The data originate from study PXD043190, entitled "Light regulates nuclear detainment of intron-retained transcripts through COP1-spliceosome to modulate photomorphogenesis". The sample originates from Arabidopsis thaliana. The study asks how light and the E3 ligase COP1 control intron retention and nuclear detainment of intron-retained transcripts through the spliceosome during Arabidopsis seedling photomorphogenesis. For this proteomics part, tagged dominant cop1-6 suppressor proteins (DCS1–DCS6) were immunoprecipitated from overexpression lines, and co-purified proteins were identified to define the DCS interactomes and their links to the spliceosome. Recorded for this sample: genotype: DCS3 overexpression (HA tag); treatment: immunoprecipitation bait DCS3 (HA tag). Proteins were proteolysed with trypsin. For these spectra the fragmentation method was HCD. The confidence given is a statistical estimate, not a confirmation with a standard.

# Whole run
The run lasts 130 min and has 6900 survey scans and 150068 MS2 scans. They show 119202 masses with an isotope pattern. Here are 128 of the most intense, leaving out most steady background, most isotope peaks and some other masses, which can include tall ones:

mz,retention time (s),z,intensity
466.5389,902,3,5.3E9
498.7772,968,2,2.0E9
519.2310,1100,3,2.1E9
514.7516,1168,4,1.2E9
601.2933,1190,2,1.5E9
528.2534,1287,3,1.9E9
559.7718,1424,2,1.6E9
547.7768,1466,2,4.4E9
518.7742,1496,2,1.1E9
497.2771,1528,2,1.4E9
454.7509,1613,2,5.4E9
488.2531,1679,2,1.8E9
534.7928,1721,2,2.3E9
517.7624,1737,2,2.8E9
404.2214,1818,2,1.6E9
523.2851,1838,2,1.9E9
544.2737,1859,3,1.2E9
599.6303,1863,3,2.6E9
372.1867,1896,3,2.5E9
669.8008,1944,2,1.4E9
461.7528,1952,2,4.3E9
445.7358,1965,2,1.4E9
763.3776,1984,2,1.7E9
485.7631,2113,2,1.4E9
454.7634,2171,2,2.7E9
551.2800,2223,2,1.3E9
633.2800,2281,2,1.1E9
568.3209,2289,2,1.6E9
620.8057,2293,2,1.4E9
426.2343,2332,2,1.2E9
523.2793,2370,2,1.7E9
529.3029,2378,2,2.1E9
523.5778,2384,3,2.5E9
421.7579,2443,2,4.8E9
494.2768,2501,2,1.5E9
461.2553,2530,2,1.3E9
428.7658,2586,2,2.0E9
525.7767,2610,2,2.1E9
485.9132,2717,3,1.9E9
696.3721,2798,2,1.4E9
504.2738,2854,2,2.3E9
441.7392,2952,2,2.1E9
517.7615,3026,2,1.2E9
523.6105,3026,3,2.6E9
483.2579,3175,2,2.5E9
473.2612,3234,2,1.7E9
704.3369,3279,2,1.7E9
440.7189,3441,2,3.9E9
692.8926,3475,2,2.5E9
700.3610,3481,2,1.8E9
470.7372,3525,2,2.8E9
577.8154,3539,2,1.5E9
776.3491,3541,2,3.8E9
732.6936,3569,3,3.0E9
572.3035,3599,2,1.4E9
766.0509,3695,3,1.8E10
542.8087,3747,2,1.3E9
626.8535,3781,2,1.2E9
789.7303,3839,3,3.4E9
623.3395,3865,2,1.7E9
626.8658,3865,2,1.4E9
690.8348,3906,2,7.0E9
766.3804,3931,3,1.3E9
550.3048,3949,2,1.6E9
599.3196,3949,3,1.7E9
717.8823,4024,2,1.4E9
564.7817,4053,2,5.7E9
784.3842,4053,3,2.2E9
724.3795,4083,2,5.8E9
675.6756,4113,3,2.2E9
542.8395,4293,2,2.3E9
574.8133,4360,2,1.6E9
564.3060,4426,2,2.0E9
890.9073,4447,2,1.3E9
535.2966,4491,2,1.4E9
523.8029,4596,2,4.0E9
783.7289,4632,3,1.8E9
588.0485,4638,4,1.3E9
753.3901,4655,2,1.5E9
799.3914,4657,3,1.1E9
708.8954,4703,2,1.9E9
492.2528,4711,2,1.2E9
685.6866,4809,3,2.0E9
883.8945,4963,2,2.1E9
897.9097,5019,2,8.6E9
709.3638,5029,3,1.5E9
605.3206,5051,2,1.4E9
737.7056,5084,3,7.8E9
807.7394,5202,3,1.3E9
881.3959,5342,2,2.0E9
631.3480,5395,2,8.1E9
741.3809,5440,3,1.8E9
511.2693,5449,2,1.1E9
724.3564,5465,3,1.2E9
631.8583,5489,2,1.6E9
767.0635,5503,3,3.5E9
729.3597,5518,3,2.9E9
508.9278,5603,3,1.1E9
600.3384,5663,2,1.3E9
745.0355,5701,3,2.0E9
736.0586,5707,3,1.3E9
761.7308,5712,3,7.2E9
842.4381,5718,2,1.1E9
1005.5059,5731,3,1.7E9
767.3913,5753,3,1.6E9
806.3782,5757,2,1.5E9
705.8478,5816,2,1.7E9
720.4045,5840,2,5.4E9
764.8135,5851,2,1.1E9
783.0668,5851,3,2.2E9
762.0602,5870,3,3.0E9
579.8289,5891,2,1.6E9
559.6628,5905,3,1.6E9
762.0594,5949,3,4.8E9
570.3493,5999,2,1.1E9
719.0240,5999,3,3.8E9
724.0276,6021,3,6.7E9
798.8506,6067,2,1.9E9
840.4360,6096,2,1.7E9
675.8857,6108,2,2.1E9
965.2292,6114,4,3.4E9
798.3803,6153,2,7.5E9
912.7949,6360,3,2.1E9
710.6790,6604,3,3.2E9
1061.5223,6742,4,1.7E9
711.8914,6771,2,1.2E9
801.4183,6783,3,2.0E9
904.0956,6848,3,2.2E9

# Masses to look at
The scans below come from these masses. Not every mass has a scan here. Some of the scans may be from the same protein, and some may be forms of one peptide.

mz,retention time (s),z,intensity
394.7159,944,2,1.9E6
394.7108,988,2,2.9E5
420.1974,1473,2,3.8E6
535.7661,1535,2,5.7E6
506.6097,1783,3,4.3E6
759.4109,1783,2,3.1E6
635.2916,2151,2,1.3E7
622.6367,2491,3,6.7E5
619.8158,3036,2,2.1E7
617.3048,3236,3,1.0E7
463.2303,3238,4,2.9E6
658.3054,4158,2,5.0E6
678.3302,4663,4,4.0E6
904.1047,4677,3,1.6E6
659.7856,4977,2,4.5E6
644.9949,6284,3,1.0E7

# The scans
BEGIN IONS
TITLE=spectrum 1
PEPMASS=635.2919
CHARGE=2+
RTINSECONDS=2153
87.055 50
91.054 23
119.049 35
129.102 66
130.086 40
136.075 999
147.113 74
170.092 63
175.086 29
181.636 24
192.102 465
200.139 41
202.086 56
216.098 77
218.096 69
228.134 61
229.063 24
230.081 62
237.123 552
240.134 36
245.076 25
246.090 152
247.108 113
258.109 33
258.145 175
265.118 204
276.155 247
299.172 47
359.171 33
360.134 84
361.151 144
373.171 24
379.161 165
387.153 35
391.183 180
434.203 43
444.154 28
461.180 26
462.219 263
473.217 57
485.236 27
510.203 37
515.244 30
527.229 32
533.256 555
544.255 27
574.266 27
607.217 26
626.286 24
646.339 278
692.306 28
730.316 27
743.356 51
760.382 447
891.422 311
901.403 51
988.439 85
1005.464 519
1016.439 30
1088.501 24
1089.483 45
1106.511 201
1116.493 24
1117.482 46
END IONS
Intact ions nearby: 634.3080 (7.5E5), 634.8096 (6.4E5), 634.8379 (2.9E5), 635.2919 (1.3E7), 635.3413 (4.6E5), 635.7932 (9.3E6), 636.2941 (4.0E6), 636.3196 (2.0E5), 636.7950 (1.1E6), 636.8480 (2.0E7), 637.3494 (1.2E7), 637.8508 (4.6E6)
Best match: YTNMNIAADEK, secure
Source protein: Pre-mRNA-splicing factor SLU7-B (SMP2, O23174)
Fragment annotation: 147.11 -> y1; 276.16 -> y2; 391.18 -> y3; 462.22 -> y4; 533.26 -> y5; 646.34 -> y6; 760.38 -> y7; 891.42 -> y8; 1005.46 -> y9; 1106.51 -> y10; 265.12 -> b2; 379.16 -> b3; 510.20 -> b4; 129.10 -> y1-H2O; 130.09 -> y1-NH3; 258.15 -> y2-H2O; 373.17 -> y3-H2O; 515.24 -> y5-H2O; 743.36 -> y7-NH3; 988.44 -> y9-NH3; 1088.50 -> y10-H2O; 1089.48 -> y10-NH3; 247.11 -> b2-H2O; 361.15 -> b3-H2O; 607.22 -> b5-NH3; 237.12 -> a2; 626.29 -> precursor-H2O(2+); 200.14 -> internal NI-CO; 216.10 -> internal TN; 218.10 -> internal NM-CO; 228.13 -> internal NI; 245.08 -> internal DE; 246.09 -> internal NM; 258.11 -> internal AAD; 299.17 -> internal NIA; 360.13 -> internal NMN; 387.15 -> internal AADE; 461.18 -> internal TNMN; 473.22 -> internal NMNI; 87.06 -> imm N; 136.08 -> imm Y

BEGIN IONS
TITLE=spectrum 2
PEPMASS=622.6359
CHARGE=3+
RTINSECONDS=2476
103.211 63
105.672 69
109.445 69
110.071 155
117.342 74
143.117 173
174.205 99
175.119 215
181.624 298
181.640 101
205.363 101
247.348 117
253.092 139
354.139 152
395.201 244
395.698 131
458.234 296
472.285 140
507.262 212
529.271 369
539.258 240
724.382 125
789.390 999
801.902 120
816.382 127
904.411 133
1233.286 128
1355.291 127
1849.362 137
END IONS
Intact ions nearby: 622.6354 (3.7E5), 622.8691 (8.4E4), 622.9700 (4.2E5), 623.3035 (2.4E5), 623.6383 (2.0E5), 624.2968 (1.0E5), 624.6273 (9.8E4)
Best match: GLGM[+15.9949]HVITHDPYAPADR, probable
Source protein: D-3-phosphoglycerate dehydrogenase 3, chloroplastic (PGDH3, Q9LT69)
Fragment annotation: 175.12 -> y1; 458.23 -> y4; 529.27 -> y5; 789.39 -> y7; 395.20 -> y7(2+); 904.41 -> y8; 724.38 -> b7; 539.26 -> b10(2+); 143.12 -> a2; 253.09 -> internal HD; 354.14 -> internal THD; 110.07 -> imm H

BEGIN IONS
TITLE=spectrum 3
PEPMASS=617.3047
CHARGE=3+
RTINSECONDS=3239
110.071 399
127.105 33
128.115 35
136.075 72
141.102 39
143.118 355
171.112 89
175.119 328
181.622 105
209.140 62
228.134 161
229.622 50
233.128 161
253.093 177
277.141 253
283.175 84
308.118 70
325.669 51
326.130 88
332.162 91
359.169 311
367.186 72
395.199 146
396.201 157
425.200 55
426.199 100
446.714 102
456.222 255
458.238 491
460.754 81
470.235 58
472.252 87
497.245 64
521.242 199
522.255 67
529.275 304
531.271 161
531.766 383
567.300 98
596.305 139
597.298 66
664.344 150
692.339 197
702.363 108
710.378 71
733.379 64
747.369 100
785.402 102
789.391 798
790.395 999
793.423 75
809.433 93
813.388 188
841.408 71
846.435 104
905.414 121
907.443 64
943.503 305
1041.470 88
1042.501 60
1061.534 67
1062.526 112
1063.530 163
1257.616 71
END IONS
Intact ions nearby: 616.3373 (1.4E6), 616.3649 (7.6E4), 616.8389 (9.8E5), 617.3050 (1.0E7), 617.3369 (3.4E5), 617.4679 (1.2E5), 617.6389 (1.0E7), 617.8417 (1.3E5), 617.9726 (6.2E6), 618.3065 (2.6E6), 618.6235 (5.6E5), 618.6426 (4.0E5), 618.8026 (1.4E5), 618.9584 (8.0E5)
Compared with scan 2, the neutral mass is about 15.99 Da lighter. The peaks in common include scan 2's y1, y4, y5, y7 and y7(2+). Moved by the same mass, divided by the ion's charge: scan 2's b10(2+) to 531.27.
Best match: GLGMHVITHDPYAPADR, secure
Source protein: D-3-phosphoglycerate dehydrogenase 3, chloroplastic (PGDH3, Q9LT69)
Fragment annotation: 175.12 -> y1; 458.24 -> y4; 229.62 -> y4(2+); 529.28 -> y5; 692.34 -> y6; 789.39 -> y7; 395.20 -> y7(2+); 1041.47 -> y9; 521.24 -> y9(2+); 171.11 -> b2; 228.13 -> b3; 809.43 -> b8; 1061.53 -> b10; 531.27 -> b10(2+); 522.26 -> b10-H2O(2+); 143.12 -> a2; 253.09 -> internal HD; 326.13 -> internal GMH; 332.16 -> internal PYA; 425.20 -> internal GMHV; 110.07 -> imm H; 136.08 -> imm Y

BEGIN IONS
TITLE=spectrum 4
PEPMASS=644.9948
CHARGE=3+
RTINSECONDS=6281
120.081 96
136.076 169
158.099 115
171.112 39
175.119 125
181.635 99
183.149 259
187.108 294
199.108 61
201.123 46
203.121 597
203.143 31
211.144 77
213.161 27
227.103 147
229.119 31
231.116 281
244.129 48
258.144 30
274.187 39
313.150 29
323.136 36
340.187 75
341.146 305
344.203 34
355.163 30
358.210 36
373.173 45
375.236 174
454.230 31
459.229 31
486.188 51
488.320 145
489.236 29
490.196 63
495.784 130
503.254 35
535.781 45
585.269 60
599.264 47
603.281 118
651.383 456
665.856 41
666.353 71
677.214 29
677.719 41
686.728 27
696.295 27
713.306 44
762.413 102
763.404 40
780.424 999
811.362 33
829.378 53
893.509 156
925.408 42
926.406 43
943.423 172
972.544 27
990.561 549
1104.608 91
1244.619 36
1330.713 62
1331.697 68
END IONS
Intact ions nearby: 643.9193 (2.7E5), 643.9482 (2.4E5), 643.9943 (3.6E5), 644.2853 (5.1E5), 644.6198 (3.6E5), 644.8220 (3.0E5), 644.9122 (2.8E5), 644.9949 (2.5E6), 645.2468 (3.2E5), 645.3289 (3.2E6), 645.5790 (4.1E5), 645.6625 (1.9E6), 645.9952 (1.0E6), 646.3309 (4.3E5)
Best match: MVLDGSPENPIEYITVR, secure
Source protein: D-3-phosphoglycerate dehydrogenase 3, chloroplastic (PGDH3, Q9LT69)
Fragment annotation: 175.12 -> y1; 274.19 -> y2; 375.24 -> y3; 488.32 -> y4; 651.38 -> y5; 780.42 -> y6; 893.51 -> y7; 990.56 -> y8; 495.78 -> y8(2+); 1104.61 -> y9; 1330.71 -> y11; 665.86 -> y11(2+); 231.12 -> b2; 344.20 -> b3; 459.23 -> b4; 603.28 -> b6; 829.38 -> b8; 943.42 -> b9; 358.21 -> y3-NH3; 762.41 -> y6-H2O; 763.40 -> y6-NH3; 972.54 -> y8-H2O; 585.27 -> b6-H2O; 811.36 -> b8-H2O; 925.41 -> b9-H2O; 203.12 -> a2; 183.15 -> internal PI-CO; 199.11 -> internal PE-CO; 201.12 -> internal TV; 211.14 -> internal PI; 213.16 -> internal VL; 227.10 -> internal PE; 229.12 -> internal LD; 323.14 -> internal PEN-H2O; 340.19 -> internal PIE; 341.15 -> internal PEN; 373.17 -> internal LDGS; 454.23 -> internal ENPI; 503.25 -> internal PIEY; 136.08 -> imm Y; 926.41 -> b9-H2O isotope

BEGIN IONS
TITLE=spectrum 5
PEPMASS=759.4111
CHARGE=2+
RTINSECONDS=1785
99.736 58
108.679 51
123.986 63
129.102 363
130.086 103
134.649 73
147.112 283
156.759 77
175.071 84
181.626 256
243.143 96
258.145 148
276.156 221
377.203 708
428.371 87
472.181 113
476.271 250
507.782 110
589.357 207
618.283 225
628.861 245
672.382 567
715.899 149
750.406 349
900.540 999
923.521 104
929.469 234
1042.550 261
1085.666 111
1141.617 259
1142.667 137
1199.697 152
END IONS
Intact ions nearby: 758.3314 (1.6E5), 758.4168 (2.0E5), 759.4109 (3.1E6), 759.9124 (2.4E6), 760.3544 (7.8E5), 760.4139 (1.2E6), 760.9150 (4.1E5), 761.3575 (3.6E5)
Best match: SSSGGGGKPTILVTEK, secure
Source protein: D-3-phosphoglycerate dehydrogenase 3, chloroplastic (PGDH3, Q9LT69)
Fragment annotation: 147.11 -> y1; 276.16 -> y2; 377.20 -> y3; 476.27 -> y4; 589.36 -> y5; 900.54 -> y8; 1085.67 -> y10; 1142.67 -> y11; 1199.70 -> y12; 628.86 -> y13(2+); 672.38 -> y14(2+); 715.90 -> y15(2+); 175.07 -> b2; 618.28 -> b8; 929.47 -> b11; 1042.55 -> b12; 1141.62 -> b13; 129.10 -> y1-H2O; 130.09 -> y1-NH3; 258.15 -> y2-H2O; 472.18 -> b7-H2O; 750.41 -> precursor-H2O(2+); 243.14 -> internal GGK

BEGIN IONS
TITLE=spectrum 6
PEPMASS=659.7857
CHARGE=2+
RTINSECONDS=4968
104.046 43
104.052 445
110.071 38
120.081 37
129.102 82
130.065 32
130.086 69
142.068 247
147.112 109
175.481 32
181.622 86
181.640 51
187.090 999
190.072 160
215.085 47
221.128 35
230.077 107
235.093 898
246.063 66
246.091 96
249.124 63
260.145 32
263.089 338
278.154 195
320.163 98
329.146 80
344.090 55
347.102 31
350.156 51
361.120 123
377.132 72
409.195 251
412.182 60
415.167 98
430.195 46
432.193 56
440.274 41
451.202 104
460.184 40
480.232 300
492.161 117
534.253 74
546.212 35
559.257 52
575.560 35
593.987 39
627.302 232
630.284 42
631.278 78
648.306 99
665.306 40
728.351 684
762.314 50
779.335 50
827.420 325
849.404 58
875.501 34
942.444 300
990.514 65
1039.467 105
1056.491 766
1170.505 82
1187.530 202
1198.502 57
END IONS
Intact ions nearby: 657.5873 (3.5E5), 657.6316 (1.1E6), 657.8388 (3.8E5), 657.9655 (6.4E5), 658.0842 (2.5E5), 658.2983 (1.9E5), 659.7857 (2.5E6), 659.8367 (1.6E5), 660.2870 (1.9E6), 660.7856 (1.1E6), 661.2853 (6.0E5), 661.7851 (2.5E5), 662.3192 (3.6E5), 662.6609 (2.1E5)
Best match: MMNDVTFAMMK, secure
Source protein: D-3-phosphoglycerate dehydrogenase 3, chloroplastic (PGDH3, Q9LT69)
Fragment annotation: 147.11 -> y1; 278.15 -> y2; 409.20 -> y3; 480.23 -> y4; 627.30 -> y5; 728.35 -> y6; 827.42 -> y7; 942.44 -> y8; 1056.49 -> y9; 1187.53 -> y10; 263.09 -> b2; 377.13 -> b3; 492.16 -> b4; 129.10 -> y1-H2O; 130.09 -> y1-NH3; 260.15 -> y2-H2O; 1039.47 -> y9-NH3; 1170.51 -> y10-NH3; 235.09 -> a2; 221.13 -> internal TF-CO; 230.08 -> internal ND; 246.09 -> internal MN; 249.12 -> internal TF; 320.16 -> internal TFA; 329.15 -> internal NDV; 350.16 -> internal FAM; 361.12 -> internal MND; 430.20 -> internal NDVT; 451.20 -> internal TFAM; 460.18 -> internal MNDV; 104.05 -> imm M; 120.08 -> imm F

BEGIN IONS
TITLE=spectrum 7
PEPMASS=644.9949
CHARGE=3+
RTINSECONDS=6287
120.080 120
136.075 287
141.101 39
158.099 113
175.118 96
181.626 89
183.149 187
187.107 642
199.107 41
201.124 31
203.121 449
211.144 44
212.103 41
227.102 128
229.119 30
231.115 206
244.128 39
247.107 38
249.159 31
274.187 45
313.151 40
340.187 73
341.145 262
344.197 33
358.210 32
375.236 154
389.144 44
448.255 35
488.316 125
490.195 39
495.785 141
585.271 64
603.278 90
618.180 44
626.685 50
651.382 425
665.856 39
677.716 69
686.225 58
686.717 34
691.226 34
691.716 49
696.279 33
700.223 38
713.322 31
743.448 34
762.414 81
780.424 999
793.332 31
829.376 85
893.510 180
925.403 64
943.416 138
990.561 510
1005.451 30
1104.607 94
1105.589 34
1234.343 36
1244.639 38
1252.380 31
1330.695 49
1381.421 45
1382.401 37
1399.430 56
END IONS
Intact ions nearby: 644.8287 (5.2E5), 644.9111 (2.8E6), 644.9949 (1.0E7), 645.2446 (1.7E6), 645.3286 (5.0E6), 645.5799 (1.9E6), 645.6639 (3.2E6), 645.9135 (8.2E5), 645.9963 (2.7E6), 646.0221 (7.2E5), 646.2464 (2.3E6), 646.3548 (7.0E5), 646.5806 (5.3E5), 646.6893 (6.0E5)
Same precursor as scan 4 and at about the same time. Recurring here: scan 4's y5, y6, y7, y8, y8(2+), y9, y11 and y11(2+).
Best match: MVLDGSPENPIEYITVR, secure
Source protein: D-3-phosphoglycerate dehydrogenase 3, chloroplastic (PGDH3, Q9LT69)
Fragment annotation: 175.12 -> y1; 274.19 -> y2; 375.24 -> y3; 488.32 -> y4; 651.38 -> y5; 780.42 -> y6; 893.51 -> y7; 990.56 -> y8; 495.79 -> y8(2+); 1104.61 -> y9; 1330.70 -> y11; 665.86 -> y11(2+); 231.12 -> b2; 344.20 -> b3; 603.28 -> b6; 829.38 -> b8; 943.42 -> b9; 358.21 -> y3-NH3; 762.41 -> y6-H2O; 585.27 -> b6-H2O; 925.40 -> b9-H2O; 203.12 -> a2; 183.15 -> internal PI-CO; 199.11 -> internal PE-CO; 201.12 -> internal TV; 211.14 -> internal PI; 212.10 -> internal NP; 227.10 -> internal PE; 229.12 -> internal LD; 340.19 -> internal PIE; 341.15 -> internal PEN; 136.08 -> imm Y

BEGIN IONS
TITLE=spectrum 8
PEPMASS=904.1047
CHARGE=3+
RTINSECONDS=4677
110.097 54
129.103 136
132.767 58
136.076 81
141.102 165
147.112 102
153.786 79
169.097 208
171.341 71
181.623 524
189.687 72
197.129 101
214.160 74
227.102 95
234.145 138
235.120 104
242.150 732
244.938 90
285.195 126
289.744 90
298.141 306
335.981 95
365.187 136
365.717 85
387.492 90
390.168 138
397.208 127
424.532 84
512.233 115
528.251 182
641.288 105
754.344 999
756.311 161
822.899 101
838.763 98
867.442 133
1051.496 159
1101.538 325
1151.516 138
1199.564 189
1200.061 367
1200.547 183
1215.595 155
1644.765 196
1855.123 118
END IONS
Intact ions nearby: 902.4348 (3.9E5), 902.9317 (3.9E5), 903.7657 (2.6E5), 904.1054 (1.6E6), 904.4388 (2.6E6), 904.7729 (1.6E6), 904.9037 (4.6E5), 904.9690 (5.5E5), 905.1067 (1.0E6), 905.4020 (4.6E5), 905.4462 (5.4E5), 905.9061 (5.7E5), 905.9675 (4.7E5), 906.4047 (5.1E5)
Best match: AGLAPAEVDEDGKEINPHIPEYMSK, probable
Source protein: Pre-mRNA-splicing factor SLU7-B (SMP2, O23174)
Fragment annotation: 147.11 -> y1; 234.15 -> y2; 365.19 -> y3; 528.25 -> y4; 754.34 -> y6; 867.44 -> y7; 1101.54 -> y9; 1215.60 -> y10; 1199.56 -> y21(2+); 242.15 -> b3; 129.10 -> y1-H2O; 141.10 -> internal AP-CO; 169.10 -> internal AP; 227.10 -> internal PE; 235.12 -> internal PH; 298.14 -> internal PAE; 390.17 -> internal PEY; 397.21 -> internal PAEV; 512.23 -> internal PAEVD; 136.08 -> imm Y; 1200.06 -> y21(2+) isotope

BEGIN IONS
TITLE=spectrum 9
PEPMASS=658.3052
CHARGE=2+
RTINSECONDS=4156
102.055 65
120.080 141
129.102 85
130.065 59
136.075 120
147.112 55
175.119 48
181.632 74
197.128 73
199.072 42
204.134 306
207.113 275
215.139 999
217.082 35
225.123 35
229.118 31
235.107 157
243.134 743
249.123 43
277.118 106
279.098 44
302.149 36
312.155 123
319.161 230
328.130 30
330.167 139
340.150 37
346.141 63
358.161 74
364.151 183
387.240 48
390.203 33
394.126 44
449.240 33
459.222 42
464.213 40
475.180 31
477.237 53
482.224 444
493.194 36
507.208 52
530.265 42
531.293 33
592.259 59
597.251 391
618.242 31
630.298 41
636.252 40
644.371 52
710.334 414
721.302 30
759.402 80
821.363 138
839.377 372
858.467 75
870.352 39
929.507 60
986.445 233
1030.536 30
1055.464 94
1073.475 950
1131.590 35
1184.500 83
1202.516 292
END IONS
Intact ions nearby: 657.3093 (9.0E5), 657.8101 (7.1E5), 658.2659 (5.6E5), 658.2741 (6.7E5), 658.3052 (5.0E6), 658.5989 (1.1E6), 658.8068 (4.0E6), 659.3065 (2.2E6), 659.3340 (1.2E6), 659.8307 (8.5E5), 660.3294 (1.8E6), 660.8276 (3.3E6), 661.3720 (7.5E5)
Best match: IESFELDYDGK, secure
Source protein: Pre-mRNA-splicing factor SLU7-B (SMP2, O23174) (or a close relative)
Fragment annotation: 147.11 -> y1; 204.13 -> y2; 319.16 -> y3; 482.22 -> y4; 597.25 -> y5; 710.33 -> y6; 839.38 -> y7; 986.45 -> y8; 1073.48 -> y9; 1202.52 -> y10; 243.13 -> b2; 330.17 -> b3; 477.24 -> b4; 129.10 -> y1-H2O; 464.21 -> y4-H2O; 821.36 -> y7-H2O; 1055.46 -> y9-H2O; 1184.50 -> y10-H2O; 225.12 -> b2-H2O; 312.16 -> b3-H2O; 459.22 -> b4-H2O; 215.14 -> a2; 449.24 -> a4; 199.07 -> internal ES-H2O; 207.11 -> internal SF-CO; 217.08 -> internal ES; 229.12 -> internal LD; 235.11 -> internal SF; 249.12 -> internal FE-CO; 277.12 -> internal FE; 279.10 -> internal DY; 340.15 -> internal ELD-H2O; 346.14 -> internal ESF-H2O; 358.16 -> internal ELD; 364.15 -> internal ESF; 390.20 -> internal FEL; 394.13 -> internal DYD; 493.19 -> internal ESFE; 507.21 -> internal LDYD; 102.06 -> imm E; 120.08 -> imm F; 136.08 -> imm Y

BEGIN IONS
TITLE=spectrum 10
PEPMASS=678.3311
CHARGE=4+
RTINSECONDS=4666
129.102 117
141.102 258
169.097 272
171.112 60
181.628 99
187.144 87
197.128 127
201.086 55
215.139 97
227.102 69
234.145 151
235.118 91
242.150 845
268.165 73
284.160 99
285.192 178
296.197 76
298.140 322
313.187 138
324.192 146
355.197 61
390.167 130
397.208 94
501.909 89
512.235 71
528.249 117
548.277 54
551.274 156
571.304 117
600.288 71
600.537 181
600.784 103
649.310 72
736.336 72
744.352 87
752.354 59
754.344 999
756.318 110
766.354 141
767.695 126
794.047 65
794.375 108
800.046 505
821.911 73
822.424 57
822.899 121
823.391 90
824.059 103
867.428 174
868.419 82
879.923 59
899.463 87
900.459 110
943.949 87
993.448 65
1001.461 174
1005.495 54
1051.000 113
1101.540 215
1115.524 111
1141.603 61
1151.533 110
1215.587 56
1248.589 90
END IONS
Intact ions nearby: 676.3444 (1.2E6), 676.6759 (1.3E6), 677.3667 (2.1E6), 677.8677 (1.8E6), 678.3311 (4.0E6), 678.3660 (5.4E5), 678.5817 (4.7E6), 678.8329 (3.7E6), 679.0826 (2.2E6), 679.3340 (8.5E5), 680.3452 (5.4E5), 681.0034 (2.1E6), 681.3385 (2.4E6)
The same neutral mass as scan 8, at another charge and at about the same time. Recurring here: that scan's b3, y2, y4, y6, y7, y9 and y10.
Best match: AGLAPAEVDEDGKEINPHIPEYMSK, secure
Source protein: Pre-mRNA-splicing factor SLU7-B (SMP2, O23174)
Fragment annotation: 234.15 -> y2; 528.25 -> y4; 754.34 -> y6; 867.43 -> y7; 1101.54 -> y9; 551.27 -> y9(2+); 1215.59 -> y10; 821.91 -> y14(2+); 548.28 -> y14(3+); 943.95 -> y16(2+); 1001.46 -> y17(2+); 1051.00 -> y18(2+); 1115.52 -> y19(2+); 767.70 -> y20(3+); 800.05 -> y21(3+); 242.15 -> b3; 313.19 -> b4; 129.10 -> y1-H2O; 736.34 -> y6-H2O; 285.19 -> a4; 141.10 -> internal AP-CO; 169.10 -> internal AP; 171.11 -> internal GL; 201.09 -> internal AE; 227.10 -> internal PE; 235.12 -> internal PH; 298.14 -> internal PAE; 390.17 -> internal PEY; 397.21 -> internal PAEV; 512.24 -> internal PAEVD

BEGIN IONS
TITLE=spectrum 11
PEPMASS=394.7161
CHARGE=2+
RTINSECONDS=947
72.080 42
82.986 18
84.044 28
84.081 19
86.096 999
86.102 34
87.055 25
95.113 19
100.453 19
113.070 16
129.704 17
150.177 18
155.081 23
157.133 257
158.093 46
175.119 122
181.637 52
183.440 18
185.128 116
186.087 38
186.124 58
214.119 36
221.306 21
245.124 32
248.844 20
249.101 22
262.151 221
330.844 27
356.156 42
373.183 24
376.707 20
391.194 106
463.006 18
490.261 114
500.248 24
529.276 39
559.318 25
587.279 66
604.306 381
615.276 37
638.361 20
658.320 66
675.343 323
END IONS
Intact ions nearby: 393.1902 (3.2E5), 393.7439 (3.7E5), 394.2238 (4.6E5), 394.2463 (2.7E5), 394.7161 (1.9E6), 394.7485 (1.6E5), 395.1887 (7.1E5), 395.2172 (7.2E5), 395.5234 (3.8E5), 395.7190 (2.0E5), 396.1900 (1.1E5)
Best match: IANVESR, secure
Source protein: D-3-phosphoglycerate dehydrogenase 3, chloroplastic (PGDH3, Q9LT69)
Fragment annotation: 175.12 -> y1; 262.15 -> y2; 391.19 -> y3; 490.26 -> y4; 604.31 -> y5; 675.34 -> y6; 185.13 -> b2; 158.09 -> y1-NH3; 245.12 -> y2-NH3; 373.18 -> y3-H2O; 587.28 -> y5-NH3; 658.32 -> y6-NH3; 157.13 -> a2; 186.09 -> internal AN; 186.12 -> internal NV-CO; 214.12 -> internal NV; 72.08 -> imm V; 84.04 -> imm E-H2O; 86.10 -> imm L/I; 87.06 -> imm N

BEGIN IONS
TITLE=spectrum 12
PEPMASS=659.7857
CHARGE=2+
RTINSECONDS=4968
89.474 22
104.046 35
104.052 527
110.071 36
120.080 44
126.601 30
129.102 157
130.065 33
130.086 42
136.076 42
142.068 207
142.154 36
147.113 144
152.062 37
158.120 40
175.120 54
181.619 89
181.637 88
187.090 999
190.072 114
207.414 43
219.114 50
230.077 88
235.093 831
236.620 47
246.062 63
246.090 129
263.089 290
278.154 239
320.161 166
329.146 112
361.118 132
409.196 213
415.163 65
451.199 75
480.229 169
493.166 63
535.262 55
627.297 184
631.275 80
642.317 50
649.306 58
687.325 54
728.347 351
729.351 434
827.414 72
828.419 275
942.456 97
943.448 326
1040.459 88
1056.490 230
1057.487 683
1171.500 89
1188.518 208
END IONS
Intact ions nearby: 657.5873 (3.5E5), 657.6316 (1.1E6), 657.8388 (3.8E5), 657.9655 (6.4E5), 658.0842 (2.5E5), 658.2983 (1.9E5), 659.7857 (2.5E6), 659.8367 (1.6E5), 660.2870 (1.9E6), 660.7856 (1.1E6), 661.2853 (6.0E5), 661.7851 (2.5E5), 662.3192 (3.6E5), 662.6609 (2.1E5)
Same precursor as scan 6 and at about the same time. Recurring here: that scan's y2, y3, y4, y5, y6, y7, y8 and y9.
Best match: MMNDVTFAMMK, secure
Source protein: D-3-phosphoglycerate dehydrogenase 3, chloroplastic (PGDH3, Q9LT69)
Fragment annotation: 147.11 -> y1; 278.15 -> y2; 409.20 -> y3; 480.23 -> y4; 627.30 -> y5; 728.35 -> y6; 827.41 -> y7; 942.46 -> y8; 1056.49 -> y9; 263.09 -> b2; 129.10 -> y1-H2O; 130.09 -> y1-NH3; 235.09 -> a2; 320.16 -> internal TFA; 329.15 -> internal NDV; 361.12 -> internal MND; 451.20 -> internal TFAM; 104.05 -> imm M; 120.08 -> imm F

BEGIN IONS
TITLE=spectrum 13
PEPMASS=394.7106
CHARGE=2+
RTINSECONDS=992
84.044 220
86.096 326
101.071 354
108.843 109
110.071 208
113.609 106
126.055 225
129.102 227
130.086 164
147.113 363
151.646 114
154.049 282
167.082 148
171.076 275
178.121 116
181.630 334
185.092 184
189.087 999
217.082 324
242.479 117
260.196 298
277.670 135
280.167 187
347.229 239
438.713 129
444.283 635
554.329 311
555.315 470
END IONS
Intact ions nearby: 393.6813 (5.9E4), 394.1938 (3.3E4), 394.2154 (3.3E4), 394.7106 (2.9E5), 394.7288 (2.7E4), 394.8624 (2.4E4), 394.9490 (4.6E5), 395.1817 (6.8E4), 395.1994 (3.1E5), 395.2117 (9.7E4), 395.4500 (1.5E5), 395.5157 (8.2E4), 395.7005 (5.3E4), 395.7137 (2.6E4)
Best match: SEQPSLK, secure
Source protein: Pre-mRNA-splicing factor SLU7-B (SMP2, O23174)
Fragment annotation: 147.11 -> y1; 260.20 -> y2; 347.23 -> y3; 444.28 -> y4; 217.08 -> b2; 129.10 -> y1-H2O; 130.09 -> y1-NH3; 554.33 -> y5-H2O; 555.32 -> y5-NH3; 277.67 -> y5-H2O(2+); 189.09 -> a2; 167.08 -> internal PS-H2O; 185.09 -> internal PS; 84.04 -> imm E-H2O; 86.10 -> imm L/I; 101.07 -> imm Q

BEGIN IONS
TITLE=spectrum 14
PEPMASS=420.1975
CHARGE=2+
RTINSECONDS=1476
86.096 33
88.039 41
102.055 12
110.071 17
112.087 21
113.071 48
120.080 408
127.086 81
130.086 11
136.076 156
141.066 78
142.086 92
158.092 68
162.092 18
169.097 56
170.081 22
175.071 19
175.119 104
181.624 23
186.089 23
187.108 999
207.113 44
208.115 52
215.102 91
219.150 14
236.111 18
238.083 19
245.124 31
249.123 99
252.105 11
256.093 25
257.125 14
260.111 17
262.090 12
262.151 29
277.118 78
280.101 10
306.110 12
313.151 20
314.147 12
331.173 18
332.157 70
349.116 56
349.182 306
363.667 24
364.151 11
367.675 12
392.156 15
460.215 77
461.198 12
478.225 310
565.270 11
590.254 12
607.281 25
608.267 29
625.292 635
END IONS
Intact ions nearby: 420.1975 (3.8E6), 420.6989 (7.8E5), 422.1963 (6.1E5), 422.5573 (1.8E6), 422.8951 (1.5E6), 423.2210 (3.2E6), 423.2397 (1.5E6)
Best match: DVFESSR, probable
Source protein: D-3-phosphoglycerate dehydrogenase 3, chloroplastic (PGDH3, Q9LT69)
Fragment annotation: 175.12 -> y1; 262.15 -> y2; 349.18 -> y3; 478.23 -> y4; 625.29 -> y5; 313.15 -> y5(2+); 215.10 -> b2; 158.09 -> y1-NH3; 245.12 -> y2-NH3; 331.17 -> y3-H2O; 332.16 -> y3-NH3; 460.22 -> y4-H2O; 461.20 -> y4-NH3; 607.28 -> y5-H2O; 608.27 -> y5-NH3; 88.04 -> a1; 187.11 -> a2; 175.07 -> internal SS; 249.12 -> internal FE-CO; 277.12 -> internal FE; 364.15 -> internal FES; 102.06 -> imm E; 112.09 -> imm R-NH3; 120.08 -> imm F

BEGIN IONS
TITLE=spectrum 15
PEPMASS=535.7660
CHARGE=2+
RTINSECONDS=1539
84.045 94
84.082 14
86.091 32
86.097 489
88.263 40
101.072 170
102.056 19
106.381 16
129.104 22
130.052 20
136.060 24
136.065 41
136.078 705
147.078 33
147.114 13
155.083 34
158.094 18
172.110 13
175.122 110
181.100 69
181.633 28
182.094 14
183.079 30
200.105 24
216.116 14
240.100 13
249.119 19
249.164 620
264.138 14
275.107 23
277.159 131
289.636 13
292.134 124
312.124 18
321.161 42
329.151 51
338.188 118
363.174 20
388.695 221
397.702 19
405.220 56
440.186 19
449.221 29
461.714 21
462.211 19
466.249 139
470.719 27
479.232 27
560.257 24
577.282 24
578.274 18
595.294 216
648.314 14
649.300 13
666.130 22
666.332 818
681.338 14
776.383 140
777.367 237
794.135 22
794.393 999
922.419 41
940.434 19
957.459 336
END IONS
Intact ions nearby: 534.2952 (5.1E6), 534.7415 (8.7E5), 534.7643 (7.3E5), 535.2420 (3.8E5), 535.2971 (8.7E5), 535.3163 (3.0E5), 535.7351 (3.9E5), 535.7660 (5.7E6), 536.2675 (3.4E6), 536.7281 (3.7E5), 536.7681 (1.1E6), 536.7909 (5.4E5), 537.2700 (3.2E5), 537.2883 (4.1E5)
Best match: IYQAEQYR, secure
Source protein: Pre-mRNA-splicing factor SLU7-B (SMP2, O23174)
Fragment annotation: 175.12 -> y1; 338.19 -> y2; 466.25 -> y3; 595.29 -> y4; 666.33 -> y5; 794.39 -> y6; 397.70 -> y6(2+); 957.46 -> y7; 479.23 -> y7(2+); 277.16 -> b2; 405.22 -> b3; 158.09 -> y1-NH3; 321.16 -> y2-NH3; 449.22 -> y3-NH3; 577.28 -> y4-H2O; 289.64 -> y4-NH3(2+); 649.30 -> y5-NH3; 776.38 -> y6-H2O; 777.37 -> y6-NH3; 388.70 -> y6-H2O(2+); 940.43 -> y7-NH3; 470.72 -> y7-NH3(2+); 249.16 -> a2; 172.11 -> internal QA-CO; 200.11 -> internal QA; 264.14 -> internal YQ-CO; 292.13 -> internal YQ; 329.15 -> internal QAE; 363.17 -> internal YQA; 84.05 -> imm E-H2O; 86.10 -> imm L/I; 101.07 -> imm Q; 102.06 -> imm E; 136.08 -> imm Y

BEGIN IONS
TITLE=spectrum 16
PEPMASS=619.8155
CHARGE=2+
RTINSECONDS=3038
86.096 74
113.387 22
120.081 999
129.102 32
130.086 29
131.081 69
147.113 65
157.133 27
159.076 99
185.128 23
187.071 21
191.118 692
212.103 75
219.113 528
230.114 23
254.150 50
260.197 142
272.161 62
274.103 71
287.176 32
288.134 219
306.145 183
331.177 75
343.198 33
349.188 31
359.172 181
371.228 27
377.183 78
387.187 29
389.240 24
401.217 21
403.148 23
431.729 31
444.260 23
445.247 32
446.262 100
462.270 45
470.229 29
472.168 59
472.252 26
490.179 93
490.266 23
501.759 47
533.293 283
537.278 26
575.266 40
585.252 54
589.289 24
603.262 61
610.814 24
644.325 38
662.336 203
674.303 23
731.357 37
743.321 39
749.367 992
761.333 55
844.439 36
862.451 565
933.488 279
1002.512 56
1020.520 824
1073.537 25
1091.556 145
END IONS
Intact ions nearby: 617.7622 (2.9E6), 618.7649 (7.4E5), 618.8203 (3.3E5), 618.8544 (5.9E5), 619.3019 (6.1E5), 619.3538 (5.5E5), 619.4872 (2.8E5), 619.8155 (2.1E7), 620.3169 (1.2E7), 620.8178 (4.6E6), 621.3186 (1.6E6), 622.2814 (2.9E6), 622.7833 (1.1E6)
Best match: FASALSESGEIK, secure
Source protein: D-3-phosphoglycerate dehydrogenase 3, chloroplastic (PGDH3, Q9LT69)
Fragment annotation: 147.11 -> y1; 260.20 -> y2; 389.24 -> y3; 446.26 -> y4; 533.29 -> y5; 662.34 -> y6; 749.37 -> y7; 862.45 -> y8; 431.73 -> y8(2+); 933.49 -> y9; 1020.52 -> y10; 1091.56 -> y11; 219.11 -> b2; 306.15 -> b3; 377.18 -> b4; 490.27 -> b5; 129.10 -> y1-H2O; 130.09 -> y1-NH3; 371.23 -> y3-H2O; 644.33 -> y6-H2O; 731.36 -> y7-H2O; 844.44 -> y8-H2O; 1002.51 -> y10-H2O; 501.76 -> y10-H2O(2+); 537.28 -> y11-H2O(2+); 288.13 -> b3-H2O; 359.17 -> b4-H2O; 472.25 -> b5-H2O; 191.12 -> a2; 349.19 -> a4; 462.27 -> a5; 610.81 -> precursor-H2O(2+); 131.08 -> internal AS-CO; 157.13 -> internal AL-CO; 159.08 -> internal AS; 185.13 -> internal AL; 187.07 -> internal GE; 212.10 -> internal ASA-H2O; 230.11 -> internal ASA; 254.15 -> internal SAL-H2O; 272.16 -> internal SAL; 274.10 -> internal ESG; 343.20 -> internal ASAL; 387.19 -> internal SGEI; 403.15 -> internal ESGE; 86.10 -> imm L/I; 120.08 -> imm F

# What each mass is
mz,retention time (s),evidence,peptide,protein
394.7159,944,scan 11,IANVESR,PGDH3
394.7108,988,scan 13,SEQPSLK,SMP2
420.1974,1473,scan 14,DVFESSR,PGDH3
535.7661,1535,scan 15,IYQAEQYR,SMP2
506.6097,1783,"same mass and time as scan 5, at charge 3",SSSGGGGKPTILVTEK,PGDH3
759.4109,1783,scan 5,SSSGGGGKPTILVTEK,PGDH3
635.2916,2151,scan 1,YTNMNIAADEK,SMP2
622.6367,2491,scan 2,GLGM[+15.9949]HVITHDPYAPADR,PGDH3
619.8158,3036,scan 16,FASALSESGEIK,PGDH3
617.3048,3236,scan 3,GLGMHVITHDPYAPADR,PGDH3
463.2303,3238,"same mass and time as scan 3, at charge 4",GLGMHVITHDPYAPADR,PGDH3
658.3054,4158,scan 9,IESFELDYDGK,SMP2 (or a close relative)
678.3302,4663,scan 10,AGLAPAEVDEDGKEINPHIPEYMSK,SMP2
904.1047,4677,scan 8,AGLAPAEVDEDGKEINPHIPEYMSK,SMP2
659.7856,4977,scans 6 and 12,MMNDVTFAMMK,PGDH3
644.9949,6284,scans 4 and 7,MVLDGSPENPIEYITVR,PGDH3

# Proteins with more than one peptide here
- Scans 1, 8, 9, 10, 13 and 15: 5 peptides of Pre-mRNA-splicing factor SLU7-B (SMP2, O23174). These scans cover residues 26-50, 57-63, 85-92 and 120-141 of its 536 residues. 1 of the peptides could also come from a close relative.
- Scans 2, 3, 4, 5, 6, 7, 11, 12, 14 and 16: 7 peptides of D-3-phosphoglycerate dehydrogenase 3, chloroplastic (PGDH3, Q9LT69). These scans cover residues 39-54, 101-107, 206-222, 256-266 and 453-488 of its 588 residues.